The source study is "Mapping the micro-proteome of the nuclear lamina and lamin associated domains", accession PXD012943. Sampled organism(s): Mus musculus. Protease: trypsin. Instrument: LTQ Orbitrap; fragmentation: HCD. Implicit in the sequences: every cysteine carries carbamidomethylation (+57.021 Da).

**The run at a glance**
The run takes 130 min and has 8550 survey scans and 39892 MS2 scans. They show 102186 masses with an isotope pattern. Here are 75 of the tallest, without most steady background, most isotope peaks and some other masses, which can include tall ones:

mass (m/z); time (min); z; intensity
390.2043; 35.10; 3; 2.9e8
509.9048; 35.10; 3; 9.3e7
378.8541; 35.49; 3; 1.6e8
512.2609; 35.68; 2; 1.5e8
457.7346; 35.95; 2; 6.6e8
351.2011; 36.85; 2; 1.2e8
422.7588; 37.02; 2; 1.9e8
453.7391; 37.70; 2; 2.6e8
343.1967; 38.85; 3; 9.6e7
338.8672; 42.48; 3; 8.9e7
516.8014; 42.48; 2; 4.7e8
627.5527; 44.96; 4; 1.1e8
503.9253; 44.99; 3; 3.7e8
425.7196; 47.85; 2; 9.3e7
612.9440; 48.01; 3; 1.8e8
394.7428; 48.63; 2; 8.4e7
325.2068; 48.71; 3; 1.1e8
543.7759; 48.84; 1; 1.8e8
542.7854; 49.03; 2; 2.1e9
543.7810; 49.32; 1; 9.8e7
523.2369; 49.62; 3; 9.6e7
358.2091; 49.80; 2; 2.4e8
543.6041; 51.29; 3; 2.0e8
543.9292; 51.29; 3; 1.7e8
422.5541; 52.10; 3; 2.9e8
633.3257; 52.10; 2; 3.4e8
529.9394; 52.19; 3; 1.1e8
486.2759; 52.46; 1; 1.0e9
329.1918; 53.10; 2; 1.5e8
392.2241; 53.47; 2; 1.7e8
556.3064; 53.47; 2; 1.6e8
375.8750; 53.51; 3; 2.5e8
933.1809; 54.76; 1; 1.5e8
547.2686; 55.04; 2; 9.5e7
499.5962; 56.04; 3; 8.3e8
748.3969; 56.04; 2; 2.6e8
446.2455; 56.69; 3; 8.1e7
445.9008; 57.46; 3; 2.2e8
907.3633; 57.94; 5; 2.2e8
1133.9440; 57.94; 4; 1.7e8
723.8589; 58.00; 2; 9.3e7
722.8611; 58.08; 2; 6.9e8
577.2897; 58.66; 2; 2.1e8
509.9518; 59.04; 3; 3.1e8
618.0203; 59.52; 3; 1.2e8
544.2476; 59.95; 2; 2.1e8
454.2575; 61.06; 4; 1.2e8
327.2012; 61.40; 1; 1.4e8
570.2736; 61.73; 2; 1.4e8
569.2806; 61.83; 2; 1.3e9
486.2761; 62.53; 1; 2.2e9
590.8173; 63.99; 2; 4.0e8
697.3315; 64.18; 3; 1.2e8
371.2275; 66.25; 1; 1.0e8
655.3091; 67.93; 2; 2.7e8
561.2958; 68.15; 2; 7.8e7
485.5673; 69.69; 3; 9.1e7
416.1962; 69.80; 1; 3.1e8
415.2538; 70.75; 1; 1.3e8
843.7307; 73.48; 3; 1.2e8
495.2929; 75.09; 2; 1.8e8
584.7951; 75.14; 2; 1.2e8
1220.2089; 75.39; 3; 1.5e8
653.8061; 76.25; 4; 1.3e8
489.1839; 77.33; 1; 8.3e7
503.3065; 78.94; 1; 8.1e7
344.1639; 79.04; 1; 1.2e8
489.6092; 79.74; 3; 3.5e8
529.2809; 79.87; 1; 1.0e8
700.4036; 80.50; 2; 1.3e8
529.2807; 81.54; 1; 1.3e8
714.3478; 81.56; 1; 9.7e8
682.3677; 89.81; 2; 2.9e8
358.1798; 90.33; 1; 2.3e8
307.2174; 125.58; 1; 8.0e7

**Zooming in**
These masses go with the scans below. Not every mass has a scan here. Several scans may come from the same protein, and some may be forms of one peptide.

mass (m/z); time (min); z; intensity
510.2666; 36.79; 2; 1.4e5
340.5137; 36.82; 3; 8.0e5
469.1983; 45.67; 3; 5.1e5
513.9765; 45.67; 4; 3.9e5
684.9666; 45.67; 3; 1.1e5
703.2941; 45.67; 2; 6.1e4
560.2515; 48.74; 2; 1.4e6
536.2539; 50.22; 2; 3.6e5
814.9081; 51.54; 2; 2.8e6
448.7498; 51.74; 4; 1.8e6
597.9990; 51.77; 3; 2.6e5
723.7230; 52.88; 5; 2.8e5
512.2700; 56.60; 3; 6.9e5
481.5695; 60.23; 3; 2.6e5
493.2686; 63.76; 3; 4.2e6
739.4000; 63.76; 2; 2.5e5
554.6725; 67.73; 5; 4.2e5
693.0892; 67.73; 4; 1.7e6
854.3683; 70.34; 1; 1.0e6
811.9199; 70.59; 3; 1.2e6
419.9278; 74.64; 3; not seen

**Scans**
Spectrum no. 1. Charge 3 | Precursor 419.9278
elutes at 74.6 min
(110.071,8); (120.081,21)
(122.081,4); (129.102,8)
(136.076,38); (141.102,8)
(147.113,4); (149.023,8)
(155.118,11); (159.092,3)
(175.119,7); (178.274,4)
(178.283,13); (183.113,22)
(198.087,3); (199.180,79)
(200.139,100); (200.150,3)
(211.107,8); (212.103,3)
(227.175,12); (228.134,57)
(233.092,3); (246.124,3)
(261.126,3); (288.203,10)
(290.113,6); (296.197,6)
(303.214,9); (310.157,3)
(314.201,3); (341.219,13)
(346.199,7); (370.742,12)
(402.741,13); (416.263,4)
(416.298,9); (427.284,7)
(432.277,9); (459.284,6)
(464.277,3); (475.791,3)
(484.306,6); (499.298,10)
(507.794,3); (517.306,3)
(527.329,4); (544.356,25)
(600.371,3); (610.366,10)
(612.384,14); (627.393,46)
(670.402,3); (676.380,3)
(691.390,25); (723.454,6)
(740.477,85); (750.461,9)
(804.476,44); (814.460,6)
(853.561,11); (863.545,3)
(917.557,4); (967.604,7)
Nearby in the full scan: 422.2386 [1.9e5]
Marked peaks: 129.102: y1-H2O, 147.113: y1, 199.180: a2, 200.139: y3-NH3^2, 227.175: b2, 228.134: int LN, 261.126: int LM(ox), 303.214: y2, 314.201: y5-CH4SO^2, 341.219: b3, 346.199: y5^2, 370.742: y6-CH4SO^2, 402.741: y6^2, 416.298: y3, 427.284: y7-CH4SO^2, 459.284: y7^2, 507.794: y8-NH3^2, 527.329: y4-NH3, 544.356: y4, 627.393: y5-CH4SO, 691.390: y5, 740.477: y6-CH4SO, 804.476: y6, 853.561: y7-CH4SO, 917.557: y7, 967.604: y8-CH4SO
Suggested sequence: LLNILM(ox)QLRK (0.99)

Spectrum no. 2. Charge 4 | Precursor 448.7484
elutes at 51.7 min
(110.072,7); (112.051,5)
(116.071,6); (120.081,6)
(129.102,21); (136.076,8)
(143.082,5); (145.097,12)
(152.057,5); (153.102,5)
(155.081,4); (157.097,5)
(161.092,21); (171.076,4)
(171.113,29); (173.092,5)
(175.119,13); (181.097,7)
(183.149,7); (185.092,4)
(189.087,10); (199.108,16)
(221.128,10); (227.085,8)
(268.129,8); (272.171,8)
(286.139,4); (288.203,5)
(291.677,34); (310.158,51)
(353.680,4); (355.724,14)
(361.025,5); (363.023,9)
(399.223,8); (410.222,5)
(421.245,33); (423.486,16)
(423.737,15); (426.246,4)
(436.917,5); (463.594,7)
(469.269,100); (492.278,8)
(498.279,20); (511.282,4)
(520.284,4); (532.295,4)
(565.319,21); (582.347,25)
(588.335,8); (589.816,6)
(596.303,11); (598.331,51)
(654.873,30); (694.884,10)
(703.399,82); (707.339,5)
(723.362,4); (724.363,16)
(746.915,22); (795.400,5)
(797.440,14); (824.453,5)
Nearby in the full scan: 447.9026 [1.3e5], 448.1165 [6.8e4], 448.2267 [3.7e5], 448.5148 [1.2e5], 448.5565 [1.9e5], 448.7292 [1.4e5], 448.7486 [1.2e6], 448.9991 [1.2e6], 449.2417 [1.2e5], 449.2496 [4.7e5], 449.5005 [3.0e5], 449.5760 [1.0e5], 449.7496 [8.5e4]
Marked peaks: 155.081: int PG, 157.097: int SP-CO, 161.092: int TS-CO, 171.076: int TS-H2O, 171.113: a2, 175.119: y1, 181.097: b2-H2O, 185.092: int SP, 189.087: int TS, 199.108: b2, 268.129: int PTS-H2O, 272.171: y2, 286.139: int PTS, 291.677: y5^2, 355.724: y6^2, 399.223: y8^3, 421.245: y7^2, 423.486: y13^4, 423.737: y13^4 M+1, 436.917: y9^3, 469.269: y10^3, 498.279: y11^3, 565.319: y5-NH3, 582.347: y5, 589.816: y8-NH3^2, 598.331: y8^2, 654.873: y9^2, 694.884: y10-NH3^2, 703.399: y10^2, 746.915: y11^2, 797.440: y12^2, 824.453: y7-NH3
Suggested sequence: TPTSPLK(bio)MKPGRPR (0.90)

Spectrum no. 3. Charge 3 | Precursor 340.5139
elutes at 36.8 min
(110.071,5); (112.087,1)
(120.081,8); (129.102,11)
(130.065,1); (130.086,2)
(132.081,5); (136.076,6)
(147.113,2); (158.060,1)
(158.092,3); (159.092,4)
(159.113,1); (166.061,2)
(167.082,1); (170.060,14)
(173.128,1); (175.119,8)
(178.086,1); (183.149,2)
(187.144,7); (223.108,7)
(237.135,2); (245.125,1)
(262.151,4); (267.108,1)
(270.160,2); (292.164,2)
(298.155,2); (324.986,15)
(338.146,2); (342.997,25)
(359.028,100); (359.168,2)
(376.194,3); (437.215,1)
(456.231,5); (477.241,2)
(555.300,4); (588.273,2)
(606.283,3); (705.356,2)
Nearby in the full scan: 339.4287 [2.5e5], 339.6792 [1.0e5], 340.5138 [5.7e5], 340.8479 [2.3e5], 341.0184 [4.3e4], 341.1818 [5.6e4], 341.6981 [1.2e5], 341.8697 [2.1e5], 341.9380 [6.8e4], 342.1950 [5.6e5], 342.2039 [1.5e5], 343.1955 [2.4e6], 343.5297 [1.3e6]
Marked peaks: 112.087: imm. R-NH3, 158.092: b2^2, 159.092: imm. W, 175.119: y1, 245.125: y2-NH3, 262.151: y2, 298.155: b2-NH3, 359.168: y3-NH3, 376.194: y3, 477.241: y4, 588.273: y5-H2O, 606.283: y5, 705.356: y6
Suggested sequence: WKVETNSR (0.90)

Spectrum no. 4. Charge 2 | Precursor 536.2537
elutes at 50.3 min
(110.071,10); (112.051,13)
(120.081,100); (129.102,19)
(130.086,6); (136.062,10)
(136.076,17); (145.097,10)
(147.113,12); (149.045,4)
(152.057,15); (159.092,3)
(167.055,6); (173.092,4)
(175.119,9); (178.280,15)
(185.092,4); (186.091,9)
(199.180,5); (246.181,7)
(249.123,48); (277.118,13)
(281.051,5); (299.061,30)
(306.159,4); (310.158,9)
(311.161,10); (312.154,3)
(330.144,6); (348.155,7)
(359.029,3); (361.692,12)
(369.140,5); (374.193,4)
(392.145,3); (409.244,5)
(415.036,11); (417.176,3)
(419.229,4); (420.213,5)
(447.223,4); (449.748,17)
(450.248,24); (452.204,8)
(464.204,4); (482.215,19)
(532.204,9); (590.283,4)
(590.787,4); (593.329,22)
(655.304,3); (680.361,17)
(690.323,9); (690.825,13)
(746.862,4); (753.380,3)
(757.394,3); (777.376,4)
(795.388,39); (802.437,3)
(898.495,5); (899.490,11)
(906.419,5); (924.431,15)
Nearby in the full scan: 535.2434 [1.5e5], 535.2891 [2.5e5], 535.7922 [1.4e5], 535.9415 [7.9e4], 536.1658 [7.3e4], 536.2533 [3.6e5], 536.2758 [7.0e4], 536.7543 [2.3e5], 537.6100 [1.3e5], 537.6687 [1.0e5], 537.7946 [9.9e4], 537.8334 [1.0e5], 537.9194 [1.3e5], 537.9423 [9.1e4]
Marked peaks: 120.081: imm. F, 129.102: y1-H2O, 130.086: y1-NH3, 136.076: imm. Y, 147.113: y1, 185.092: int SP, 246.181: y2, 249.123: a2, 277.118: b2, 330.144: int PSY-H2O, 348.155: int PSY, 392.145: b3, 409.244: y3, 447.223: int PSYV, 593.329: y5, 680.361: y6, 777.376: y7-H2O, 795.388: y7, 906.419: y8-H2O, 924.431: y8
Suggested sequence: FEDSPSYVK (0.99)

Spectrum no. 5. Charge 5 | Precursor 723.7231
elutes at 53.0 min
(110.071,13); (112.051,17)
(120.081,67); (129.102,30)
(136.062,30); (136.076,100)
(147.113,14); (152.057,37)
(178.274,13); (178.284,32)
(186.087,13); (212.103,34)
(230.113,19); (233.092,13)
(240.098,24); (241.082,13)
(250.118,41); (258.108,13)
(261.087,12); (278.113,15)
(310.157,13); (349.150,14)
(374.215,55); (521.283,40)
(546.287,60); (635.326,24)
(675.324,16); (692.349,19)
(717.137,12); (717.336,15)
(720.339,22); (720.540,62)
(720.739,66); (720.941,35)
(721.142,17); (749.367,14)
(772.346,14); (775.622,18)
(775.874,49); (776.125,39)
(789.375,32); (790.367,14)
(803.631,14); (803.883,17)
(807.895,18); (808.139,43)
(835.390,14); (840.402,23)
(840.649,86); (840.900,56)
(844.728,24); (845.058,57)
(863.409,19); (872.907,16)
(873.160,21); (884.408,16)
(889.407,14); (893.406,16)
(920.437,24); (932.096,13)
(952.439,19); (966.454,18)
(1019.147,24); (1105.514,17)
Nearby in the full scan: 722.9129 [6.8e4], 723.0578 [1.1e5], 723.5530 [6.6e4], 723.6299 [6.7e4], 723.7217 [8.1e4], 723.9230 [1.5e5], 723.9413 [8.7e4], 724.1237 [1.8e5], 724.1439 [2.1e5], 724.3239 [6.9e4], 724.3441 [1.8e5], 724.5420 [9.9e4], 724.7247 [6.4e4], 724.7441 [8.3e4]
Marked peaks: 110.071: imm. H, 129.102: y1-H2O, 136.076: imm. Y, 147.113: y1, 250.118: a2, 261.087: b2-NH3, 278.113: b2, 546.287: y5, 675.324: y6, 772.346: y7-NH3, 789.375: y7, 952.439: y8
Suggested sequence: NYEYCRLDGQTPHDERQDSINAYNEPNSTK (0.60); something else (0.40)

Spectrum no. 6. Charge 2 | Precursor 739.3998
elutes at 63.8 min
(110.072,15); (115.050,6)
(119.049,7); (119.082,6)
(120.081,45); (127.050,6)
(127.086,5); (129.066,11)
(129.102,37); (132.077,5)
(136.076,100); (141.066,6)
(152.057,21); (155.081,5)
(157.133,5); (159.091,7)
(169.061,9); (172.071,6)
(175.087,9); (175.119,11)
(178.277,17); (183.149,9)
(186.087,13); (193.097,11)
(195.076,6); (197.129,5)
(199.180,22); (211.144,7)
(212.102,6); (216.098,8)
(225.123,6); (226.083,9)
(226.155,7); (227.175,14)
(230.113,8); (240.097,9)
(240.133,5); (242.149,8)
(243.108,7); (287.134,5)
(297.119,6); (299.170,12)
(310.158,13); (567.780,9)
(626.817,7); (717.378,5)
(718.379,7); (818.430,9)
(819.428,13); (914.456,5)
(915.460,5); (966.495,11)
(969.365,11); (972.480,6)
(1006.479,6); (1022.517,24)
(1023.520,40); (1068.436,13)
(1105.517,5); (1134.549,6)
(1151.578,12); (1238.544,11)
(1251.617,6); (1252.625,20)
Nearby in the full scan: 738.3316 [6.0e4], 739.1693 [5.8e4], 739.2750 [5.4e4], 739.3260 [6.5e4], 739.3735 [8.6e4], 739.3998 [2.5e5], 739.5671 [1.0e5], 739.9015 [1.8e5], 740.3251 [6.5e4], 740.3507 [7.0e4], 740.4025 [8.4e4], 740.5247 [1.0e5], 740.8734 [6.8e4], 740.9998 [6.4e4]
Marked peaks: 120.081: imm. F, 159.091: imm. W, 175.119: y1, 199.180: a2, 227.175: b2, 717.378: y5, 818.430: y6, 1022.517: y8, 1251.617: y10
Suggested sequence: LLTQGFTNWNKR (0.90)

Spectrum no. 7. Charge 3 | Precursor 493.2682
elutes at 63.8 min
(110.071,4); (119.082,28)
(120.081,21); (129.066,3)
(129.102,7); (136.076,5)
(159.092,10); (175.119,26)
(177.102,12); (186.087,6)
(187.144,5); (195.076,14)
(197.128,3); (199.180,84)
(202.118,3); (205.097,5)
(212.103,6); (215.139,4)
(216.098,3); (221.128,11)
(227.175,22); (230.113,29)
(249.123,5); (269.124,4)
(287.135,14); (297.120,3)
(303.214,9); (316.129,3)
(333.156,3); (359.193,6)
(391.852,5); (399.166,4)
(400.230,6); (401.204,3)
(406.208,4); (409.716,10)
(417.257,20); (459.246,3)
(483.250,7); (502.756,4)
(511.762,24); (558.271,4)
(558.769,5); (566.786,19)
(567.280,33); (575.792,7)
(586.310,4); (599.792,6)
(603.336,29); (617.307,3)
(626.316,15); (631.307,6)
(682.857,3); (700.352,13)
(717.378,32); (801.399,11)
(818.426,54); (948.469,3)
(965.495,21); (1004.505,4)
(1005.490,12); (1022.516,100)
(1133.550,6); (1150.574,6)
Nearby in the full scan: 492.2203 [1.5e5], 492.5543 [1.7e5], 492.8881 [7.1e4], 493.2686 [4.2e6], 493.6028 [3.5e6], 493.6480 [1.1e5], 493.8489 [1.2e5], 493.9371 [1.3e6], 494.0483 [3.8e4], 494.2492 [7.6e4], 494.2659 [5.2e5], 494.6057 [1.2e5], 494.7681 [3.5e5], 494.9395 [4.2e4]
Same neutral mass as scan 6, in a different charge state and at about the same time. Shared peaks include scan 6's b2, y1, y5, y6 and y8.
Marked peaks: 120.081: imm. F, 159.092: imm. W, 175.119: y1, 177.102: int GF-CO, 186.087: int QG, 187.144: int LT-CO, 197.128: int LT-H2O, 199.180: a2, 202.118: int TQ-CO, 205.097: int GF, 212.103: int TQ-H2O, 215.139: int LT, 216.098: int TN, 221.128: int FT-CO, 227.175: b2, 230.113: int TQ, 249.123: int FT, 269.124: int TQG-H2O, 287.135: int TQG, 303.214: y2, 333.156: int QGF, 359.193: y5^2, 400.230: y3-NH3, 401.204: y6-NH3^2, 409.716: y6^2, 417.257: y3, 483.250: y7^2, 502.756: y8-H2O^2, 511.762: y8^2, 566.786: y9-H2O^2, 567.280: y9-NH3^2, 575.792: y9^2, 586.310: y4-NH3, 603.336: y4, 617.307: y10-H2O^2, 626.316: y10^2, 682.857: y11^2, 700.352: y5-NH3, 717.378: y5, 801.399: y6-NH3, 818.426: y6, 948.469: y7-NH3, 965.495: y7, 1004.505: y8-H2O, 1005.490: y8-NH3, 1022.516: y8, 1133.550: y9-NH3, 1150.574: y9
Suggested sequence: LLTQGFTNWNKR (0.99)

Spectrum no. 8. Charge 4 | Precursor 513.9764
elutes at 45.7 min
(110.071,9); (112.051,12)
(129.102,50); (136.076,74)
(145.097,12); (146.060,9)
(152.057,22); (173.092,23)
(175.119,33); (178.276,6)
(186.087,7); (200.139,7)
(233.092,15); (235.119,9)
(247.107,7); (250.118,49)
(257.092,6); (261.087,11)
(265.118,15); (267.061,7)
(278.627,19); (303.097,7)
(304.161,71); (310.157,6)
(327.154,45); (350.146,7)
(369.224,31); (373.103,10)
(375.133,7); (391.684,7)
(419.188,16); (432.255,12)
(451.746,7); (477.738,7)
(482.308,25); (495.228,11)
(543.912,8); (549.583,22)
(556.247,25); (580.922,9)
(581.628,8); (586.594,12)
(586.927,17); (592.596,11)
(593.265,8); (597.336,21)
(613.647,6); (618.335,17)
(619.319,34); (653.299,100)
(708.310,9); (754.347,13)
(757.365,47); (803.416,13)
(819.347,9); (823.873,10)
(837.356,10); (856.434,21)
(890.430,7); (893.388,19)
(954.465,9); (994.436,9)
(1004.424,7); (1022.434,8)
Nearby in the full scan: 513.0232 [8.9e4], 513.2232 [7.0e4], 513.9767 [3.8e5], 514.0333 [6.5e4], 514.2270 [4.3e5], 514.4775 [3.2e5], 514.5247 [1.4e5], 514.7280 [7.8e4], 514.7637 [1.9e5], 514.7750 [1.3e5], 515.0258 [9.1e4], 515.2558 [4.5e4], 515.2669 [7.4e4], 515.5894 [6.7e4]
Marked peaks: 110.071: imm. H, 136.076: imm. Y, 175.119: y1, 186.087: y4^3, 235.119: int PH, 250.118: a2, 261.087: b2-NH3, 278.627: y4^2, 304.161: y2, 327.154: y5^2, 350.146: int PHD, 419.188: y3, 495.228: y12^3, 549.583: y13^3, 556.247: y4, 592.596: y14^3, 653.299: y5, 754.347: y6, 823.873: y13^2
Suggested sequence: NYEYCRLDGQTPHDER (0.99)

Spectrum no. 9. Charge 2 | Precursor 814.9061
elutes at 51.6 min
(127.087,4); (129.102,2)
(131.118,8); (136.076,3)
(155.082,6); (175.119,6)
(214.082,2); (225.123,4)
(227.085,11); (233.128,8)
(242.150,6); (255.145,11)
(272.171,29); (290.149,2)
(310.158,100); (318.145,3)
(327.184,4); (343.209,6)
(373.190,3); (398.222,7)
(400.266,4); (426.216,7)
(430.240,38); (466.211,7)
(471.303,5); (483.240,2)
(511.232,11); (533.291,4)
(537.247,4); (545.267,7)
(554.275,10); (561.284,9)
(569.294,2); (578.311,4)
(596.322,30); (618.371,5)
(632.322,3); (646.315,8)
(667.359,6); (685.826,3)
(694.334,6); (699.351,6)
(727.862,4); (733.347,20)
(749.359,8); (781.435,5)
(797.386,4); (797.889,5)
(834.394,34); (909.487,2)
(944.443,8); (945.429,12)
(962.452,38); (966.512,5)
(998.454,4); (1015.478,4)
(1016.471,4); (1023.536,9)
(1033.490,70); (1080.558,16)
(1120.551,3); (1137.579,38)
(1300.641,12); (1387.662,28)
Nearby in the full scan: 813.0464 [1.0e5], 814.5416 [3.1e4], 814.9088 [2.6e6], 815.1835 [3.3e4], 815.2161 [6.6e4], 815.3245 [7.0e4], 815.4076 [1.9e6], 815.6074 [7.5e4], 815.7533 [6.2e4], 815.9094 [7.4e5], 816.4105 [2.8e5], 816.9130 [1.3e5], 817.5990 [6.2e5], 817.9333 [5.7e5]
Marked peaks: 175.119: y1, 225.123: b2-NH3, 242.150: b2, 255.145: y2-NH3, 272.171: y2, 343.209: y3, 398.222: int K(bio)A-CO, 426.216: int K(bio)A, 430.240: y4, 483.240: int QK(bio), 545.267: y5, 554.275: int QK(bio)A, 578.311: b3-H2O, 596.322: b3, 646.315: y6, 667.359: b4, 685.826: y11-NH3^2, 694.334: y11^2, 733.347: y7, 749.359: y12-H2O^2, 834.394: y8, 944.443: y9-H2O, 945.429: y9-NH3, 962.452: y9, 1015.478: y10-H2O, 1016.471: y10-NH3, 1033.490: y10, 1387.662: y11
Suggested sequence: LQK(bio)AQTSTDSAPR (0.90)

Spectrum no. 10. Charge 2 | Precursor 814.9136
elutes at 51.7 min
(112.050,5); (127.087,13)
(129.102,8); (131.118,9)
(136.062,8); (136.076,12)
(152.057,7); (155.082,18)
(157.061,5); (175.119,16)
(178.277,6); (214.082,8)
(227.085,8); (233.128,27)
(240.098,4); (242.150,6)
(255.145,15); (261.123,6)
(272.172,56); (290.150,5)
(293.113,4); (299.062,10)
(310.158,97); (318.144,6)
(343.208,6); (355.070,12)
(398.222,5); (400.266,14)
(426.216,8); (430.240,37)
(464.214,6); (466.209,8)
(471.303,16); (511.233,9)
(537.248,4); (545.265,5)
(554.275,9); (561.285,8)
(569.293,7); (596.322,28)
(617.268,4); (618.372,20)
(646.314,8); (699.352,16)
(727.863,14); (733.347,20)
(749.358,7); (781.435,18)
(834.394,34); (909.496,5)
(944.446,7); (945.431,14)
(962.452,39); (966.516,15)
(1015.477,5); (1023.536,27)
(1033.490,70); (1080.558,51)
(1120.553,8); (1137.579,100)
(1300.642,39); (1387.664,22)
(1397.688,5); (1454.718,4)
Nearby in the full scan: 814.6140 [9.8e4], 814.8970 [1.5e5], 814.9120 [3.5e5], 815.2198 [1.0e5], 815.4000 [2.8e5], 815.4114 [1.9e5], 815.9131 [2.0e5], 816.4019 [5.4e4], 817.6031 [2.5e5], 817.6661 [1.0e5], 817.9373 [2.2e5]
Same precursor as scan 9 and at about the same time. The peaks in common include that scan's y4, y5, y6, y7, y8, y9, y10 and y11.
Marked peaks: 175.119: y1, 242.150: b2, 255.145: y2-NH3, 272.172: y2, 343.208: y3, 430.240: y4, 545.265: y5, 554.275: int QK(bio)A, 596.322: b3, 646.314: y6, 733.347: y7, 749.358: y12-H2O^2, 834.394: y8, 944.446: y9-H2O, 945.431: y9-NH3, 962.452: y9, 1015.477: y10-H2O, 1033.490: y10, 1387.664: y11
Suggested sequence: LQK(bio)AQTSTDSAPR (0.90)

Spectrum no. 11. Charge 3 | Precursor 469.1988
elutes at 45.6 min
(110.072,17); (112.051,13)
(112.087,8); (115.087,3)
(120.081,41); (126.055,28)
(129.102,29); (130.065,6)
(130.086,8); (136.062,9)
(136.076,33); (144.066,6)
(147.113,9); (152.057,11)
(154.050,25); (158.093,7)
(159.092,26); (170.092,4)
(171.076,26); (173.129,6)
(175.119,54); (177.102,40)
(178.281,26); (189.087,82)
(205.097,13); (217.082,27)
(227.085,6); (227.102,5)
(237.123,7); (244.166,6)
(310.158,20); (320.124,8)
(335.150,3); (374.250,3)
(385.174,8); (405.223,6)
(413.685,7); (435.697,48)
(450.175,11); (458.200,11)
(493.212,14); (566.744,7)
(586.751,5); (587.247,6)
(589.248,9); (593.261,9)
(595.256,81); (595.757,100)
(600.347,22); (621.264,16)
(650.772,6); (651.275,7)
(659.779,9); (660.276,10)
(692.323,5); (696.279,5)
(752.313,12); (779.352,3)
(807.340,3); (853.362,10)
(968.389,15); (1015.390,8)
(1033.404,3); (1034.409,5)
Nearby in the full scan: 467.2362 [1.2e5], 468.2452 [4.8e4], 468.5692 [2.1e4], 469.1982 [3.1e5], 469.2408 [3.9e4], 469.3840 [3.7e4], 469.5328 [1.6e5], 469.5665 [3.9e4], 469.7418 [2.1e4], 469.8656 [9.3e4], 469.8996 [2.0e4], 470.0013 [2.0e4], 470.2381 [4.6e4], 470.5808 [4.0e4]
Marked peaks: 112.087: imm. R-NH3, 120.081: imm. F, 136.076: imm. Y, 158.093: y1-NH3, 175.119: y1, 177.102: int GF-CO, 189.087: a2, 205.097: int GF, 217.082: b2, 320.124: int GFD, 385.174: y5^2, 435.697: y6^2, 450.175: y3, 493.212: y7^2, 566.744: y8^2, 589.248: y4-NH3, 595.256: y9^2, 595.757: y9^2 M+1, 650.772: y10-H2O^2, 651.275: y10-H2O^2 M+1, 659.779: y10^2, 660.276: y10^2 M+1, 752.313: y5-NH3, 853.362: y6-NH3, 968.389: y7-NH3
Suggested sequence: SEGFDTYRCDR (0.99)

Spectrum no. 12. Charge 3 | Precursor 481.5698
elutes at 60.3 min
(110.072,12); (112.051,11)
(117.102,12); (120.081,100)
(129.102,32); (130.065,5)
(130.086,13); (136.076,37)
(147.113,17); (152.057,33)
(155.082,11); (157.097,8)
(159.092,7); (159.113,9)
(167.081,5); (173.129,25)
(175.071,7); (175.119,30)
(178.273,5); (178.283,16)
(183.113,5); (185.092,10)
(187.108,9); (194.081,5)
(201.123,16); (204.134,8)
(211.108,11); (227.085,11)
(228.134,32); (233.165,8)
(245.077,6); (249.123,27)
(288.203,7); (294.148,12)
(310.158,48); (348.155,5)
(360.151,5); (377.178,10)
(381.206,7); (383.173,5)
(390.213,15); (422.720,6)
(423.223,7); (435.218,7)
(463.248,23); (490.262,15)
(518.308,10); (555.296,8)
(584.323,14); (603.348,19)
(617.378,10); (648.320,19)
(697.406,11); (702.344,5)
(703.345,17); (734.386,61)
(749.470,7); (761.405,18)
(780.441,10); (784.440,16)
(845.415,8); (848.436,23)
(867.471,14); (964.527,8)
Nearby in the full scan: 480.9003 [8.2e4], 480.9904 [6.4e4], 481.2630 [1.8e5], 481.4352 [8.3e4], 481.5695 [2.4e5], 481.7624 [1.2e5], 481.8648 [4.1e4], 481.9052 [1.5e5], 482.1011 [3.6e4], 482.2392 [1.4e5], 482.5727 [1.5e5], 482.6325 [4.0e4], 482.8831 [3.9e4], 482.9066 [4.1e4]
Compared with scan 4, the neutral mass is about 371.19 Da heavier. The peaks in common include scan 4's y1. Shifted by that mass: that scan's y2 to 617.378 (y5 here), y3 to 780.441 (y6 here), y5 to 964.527 (y8 here).
Marked peaks: 120.081: imm. F, 129.102: y1-H2O, 130.086: y1-NH3, 136.076: imm. Y, 147.113: y1, 159.092: imm. W, 187.108: y2-NH3, 204.134: y2, 249.123: a2, 348.155: int PSY, 390.213: y3, 518.308: y4, 617.378: y5, 648.320: y11^2, 780.441: y6, 867.471: y7, 964.527: y8
Suggested sequence: FEDSPSYVKWGK (0.99)

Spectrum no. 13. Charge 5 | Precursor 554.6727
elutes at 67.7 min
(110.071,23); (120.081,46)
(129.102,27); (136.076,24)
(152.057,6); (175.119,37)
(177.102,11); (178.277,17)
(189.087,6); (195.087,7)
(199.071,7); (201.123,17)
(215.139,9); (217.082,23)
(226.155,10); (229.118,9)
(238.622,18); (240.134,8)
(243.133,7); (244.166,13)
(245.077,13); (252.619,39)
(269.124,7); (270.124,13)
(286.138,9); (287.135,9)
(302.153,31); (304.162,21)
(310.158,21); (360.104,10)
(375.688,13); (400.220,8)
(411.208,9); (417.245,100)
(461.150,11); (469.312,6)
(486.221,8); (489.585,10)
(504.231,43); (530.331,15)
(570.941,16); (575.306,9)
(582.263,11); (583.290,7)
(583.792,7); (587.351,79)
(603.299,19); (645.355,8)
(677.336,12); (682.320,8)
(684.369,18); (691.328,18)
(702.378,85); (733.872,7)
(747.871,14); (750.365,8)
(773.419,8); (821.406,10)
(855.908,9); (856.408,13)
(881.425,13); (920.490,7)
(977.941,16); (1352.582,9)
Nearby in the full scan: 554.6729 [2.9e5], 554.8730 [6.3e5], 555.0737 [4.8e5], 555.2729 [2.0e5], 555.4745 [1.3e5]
Marked peaks: 110.071: imm. H, 120.081: imm. F, 175.119: y1, 189.087: int ES-CO, 195.087: b2, 199.071: int ES-H2O, 201.123: int DI-CO, 215.139: int IT, 217.082: int ES, 229.118: int DI, 243.133: int EI, 245.077: int DE, 252.619: b5^2, 286.138: int IDG, 287.135: y2-NH3, 302.153: b6^2, 304.162: y2, 360.104: int DED, 375.688: b7^2, 400.220: y3-NH3, 411.208: b8^2, 417.245: y3, 461.150: int TDED, 486.221: b5-H2O, 504.231: b5, 530.331: y4, 570.941: b16^3, 575.306: a6, 583.290: b11^2, 583.792: b11^2 M+1, 587.351: y5, 603.299: b6, 682.320: b13-H2O^2, 684.369: y6-H2O, 691.328: b13^2, 702.378: y6, 747.871: b14^2, 750.365: b7, 821.406: b8, 855.908: b16^2, 856.408: b16^2 M+1, 977.941: b18^2
Suggested sequence: HGATHVFASKESEITDEDIDGILER (0.99)

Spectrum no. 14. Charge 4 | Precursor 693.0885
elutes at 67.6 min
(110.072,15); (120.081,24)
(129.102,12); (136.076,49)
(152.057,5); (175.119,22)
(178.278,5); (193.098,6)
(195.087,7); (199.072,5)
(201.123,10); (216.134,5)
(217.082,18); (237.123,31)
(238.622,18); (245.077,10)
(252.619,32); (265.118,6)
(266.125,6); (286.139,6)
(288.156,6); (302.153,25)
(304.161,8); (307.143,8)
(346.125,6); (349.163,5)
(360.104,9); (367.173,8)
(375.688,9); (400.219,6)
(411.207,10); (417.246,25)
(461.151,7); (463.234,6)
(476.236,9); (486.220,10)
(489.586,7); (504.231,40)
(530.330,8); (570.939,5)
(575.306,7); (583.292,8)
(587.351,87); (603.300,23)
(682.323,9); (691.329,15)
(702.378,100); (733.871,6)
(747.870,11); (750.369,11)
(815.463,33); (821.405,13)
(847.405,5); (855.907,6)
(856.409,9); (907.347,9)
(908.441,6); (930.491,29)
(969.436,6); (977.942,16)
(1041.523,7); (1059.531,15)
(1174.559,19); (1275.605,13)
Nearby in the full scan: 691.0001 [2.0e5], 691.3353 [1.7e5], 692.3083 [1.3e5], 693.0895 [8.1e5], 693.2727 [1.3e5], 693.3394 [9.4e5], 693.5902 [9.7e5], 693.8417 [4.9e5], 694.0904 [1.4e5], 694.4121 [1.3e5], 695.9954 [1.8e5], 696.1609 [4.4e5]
Same neutral mass as scan 13, at another charge and at about the same time. Recurring here: scan 13's b16^3, b18^2, y1, y2, y3, y4, y5 and y6.
Marked peaks: 110.072: imm. H, 120.081: imm. F, 175.119: y1, 195.087: b2, 199.072: int ES-H2O, 216.134: int SK, 217.082: int ES, 245.077: int DE, 252.619: b5^2, 266.125: b3, 286.139: int IDG, 302.153: b6^2, 304.161: y2, 346.125: int ESE, 349.163: b4-H2O, 360.104: int DED, 367.173: b4, 375.688: b7^2, 400.219: y3-NH3, 411.207: b8^2, 417.246: y3, 461.151: int TDED, 476.236: a5, 486.220: b5-H2O, 504.231: b5, 530.330: y4, 570.939: b16^3, 575.306: a6, 583.292: b11^2, 587.351: y5, 603.300: b6, 682.323: b13-H2O^2, 691.329: b13^2, 702.378: y6, 747.870: b14^2, 750.369: b7, 815.463: y7, 821.405: b8, 855.907: b16^2, 856.409: b16^2 M+1, 908.441: b9, 930.491: y8, 969.436: b18-NH3^2, 977.942: b18^2, 1041.523: y9-H2O, 1059.531: y9, 1174.559: y10, 1275.605: y11
Suggested sequence: HGATHVFASKESEITDEDIDGILER (0.99)

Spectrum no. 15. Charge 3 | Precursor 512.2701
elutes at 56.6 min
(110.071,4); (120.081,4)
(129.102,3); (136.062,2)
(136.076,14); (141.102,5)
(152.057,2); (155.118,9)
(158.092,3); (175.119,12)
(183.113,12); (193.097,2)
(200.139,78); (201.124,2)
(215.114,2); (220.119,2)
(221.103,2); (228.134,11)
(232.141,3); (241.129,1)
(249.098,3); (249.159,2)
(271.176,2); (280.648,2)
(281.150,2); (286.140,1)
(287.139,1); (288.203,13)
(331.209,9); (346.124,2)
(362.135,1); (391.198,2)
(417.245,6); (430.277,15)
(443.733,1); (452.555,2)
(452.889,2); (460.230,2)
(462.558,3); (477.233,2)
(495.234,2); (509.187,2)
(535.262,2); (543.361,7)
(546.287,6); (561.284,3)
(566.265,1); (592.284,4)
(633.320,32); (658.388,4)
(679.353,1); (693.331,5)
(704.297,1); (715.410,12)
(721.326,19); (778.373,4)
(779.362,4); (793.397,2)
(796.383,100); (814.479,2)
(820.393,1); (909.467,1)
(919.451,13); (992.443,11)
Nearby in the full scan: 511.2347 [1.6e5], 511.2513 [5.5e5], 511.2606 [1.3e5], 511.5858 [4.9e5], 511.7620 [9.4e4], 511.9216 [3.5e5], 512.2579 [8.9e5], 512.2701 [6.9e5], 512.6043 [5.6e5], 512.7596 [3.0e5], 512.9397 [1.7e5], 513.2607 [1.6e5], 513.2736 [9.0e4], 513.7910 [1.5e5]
Marked peaks: 136.076: imm. Y, 158.092: y1-NH3, 175.119: y1, 215.114: y2-NH3, 232.141: y2, 241.129: b2-NH3, 286.140: int GEV, 331.209: y3, 430.277: y4, 535.262: b4, 543.361: y5, 592.284: b5, 658.388: y6, 693.331: a6, 704.297: b6-NH3, 715.410: y7, 721.326: b6, 814.479: y8, 820.393: b7, 992.443: b9
Suggested sequence: TRYNGEVGDIVVGR (0.99)
Apparently also in the isolation window: NIYSEELR (2+), giving 228.134: b2, 288.203: y2, 391.198: b3, 417.245: y3, 546.287: y4, 633.320: y5, 796.383: y6, 909.467: y7

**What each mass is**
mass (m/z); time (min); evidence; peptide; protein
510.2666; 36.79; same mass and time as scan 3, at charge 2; WKVETNSR; Exosc2
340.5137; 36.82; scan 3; WKVETNSR; Exosc2
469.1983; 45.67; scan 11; SEGFDTYRCDR; Pcna
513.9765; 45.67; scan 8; NYEYCRLDGQTPHDER; Smarca5
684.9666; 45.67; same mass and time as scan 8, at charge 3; NYEYCRLDGQTPHDER; Smarca5
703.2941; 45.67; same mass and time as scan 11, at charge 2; SEGFDTYRCDR; Pcna
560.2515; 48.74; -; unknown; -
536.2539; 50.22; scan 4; FEDSPSYVK; Smarca5
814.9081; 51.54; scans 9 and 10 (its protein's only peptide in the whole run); LQK(bio)AQTSTDSAPR; Sugp1 (rests on one peptide)
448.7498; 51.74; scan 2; TPTSPLK(bio)MKPGRPR; Smarca5
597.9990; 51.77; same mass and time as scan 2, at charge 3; TPTSPLK(bio)MKPGRPR; Smarca5
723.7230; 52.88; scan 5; NYEYCRLDGQTPHDERQDSINAYNEPNSTK (uncertain); Smarca5, if the peptide is right
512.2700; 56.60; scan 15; TRYNGEVGDIVVGR; Exosc2
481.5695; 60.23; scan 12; FEDSPSYVKWGK; Smarca5
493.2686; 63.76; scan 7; LLTQGFTNWNKR; Smarca5
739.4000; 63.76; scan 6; LLTQGFTNWNKR; Smarca5
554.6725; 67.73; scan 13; HGATHVFASKESEITDEDIDGILER; Smarca5
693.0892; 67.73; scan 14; HGATHVFASKESEITDEDIDGILER; Smarca5
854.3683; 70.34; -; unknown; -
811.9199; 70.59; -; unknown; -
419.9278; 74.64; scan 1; LLNILM(ox)QLRK; Smarca5 (or a close relative)

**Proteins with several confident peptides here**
- Scans 1, 2, 4, 6, 7, 8, 12, 13 and 14: 7 peptides of SWI/SNF-related matrix-associated actin-dependent regulator of chromatin subfamily A member 5 (Smarca5, Q91ZW3). These scans cover residues 112-125, 167-178, 445-454, 522-537, 655-679 and 836-847 of its 1051 residues. 1 of the peptides could also come from a close relative. Scan 5 may belong here too.
- Scans 3 and 15: 2 peptides of Exosome complex component RRP4 (Exosc2, Q8VBV3). These scans cover residues 74-87 and 96-103 of its 293 residues.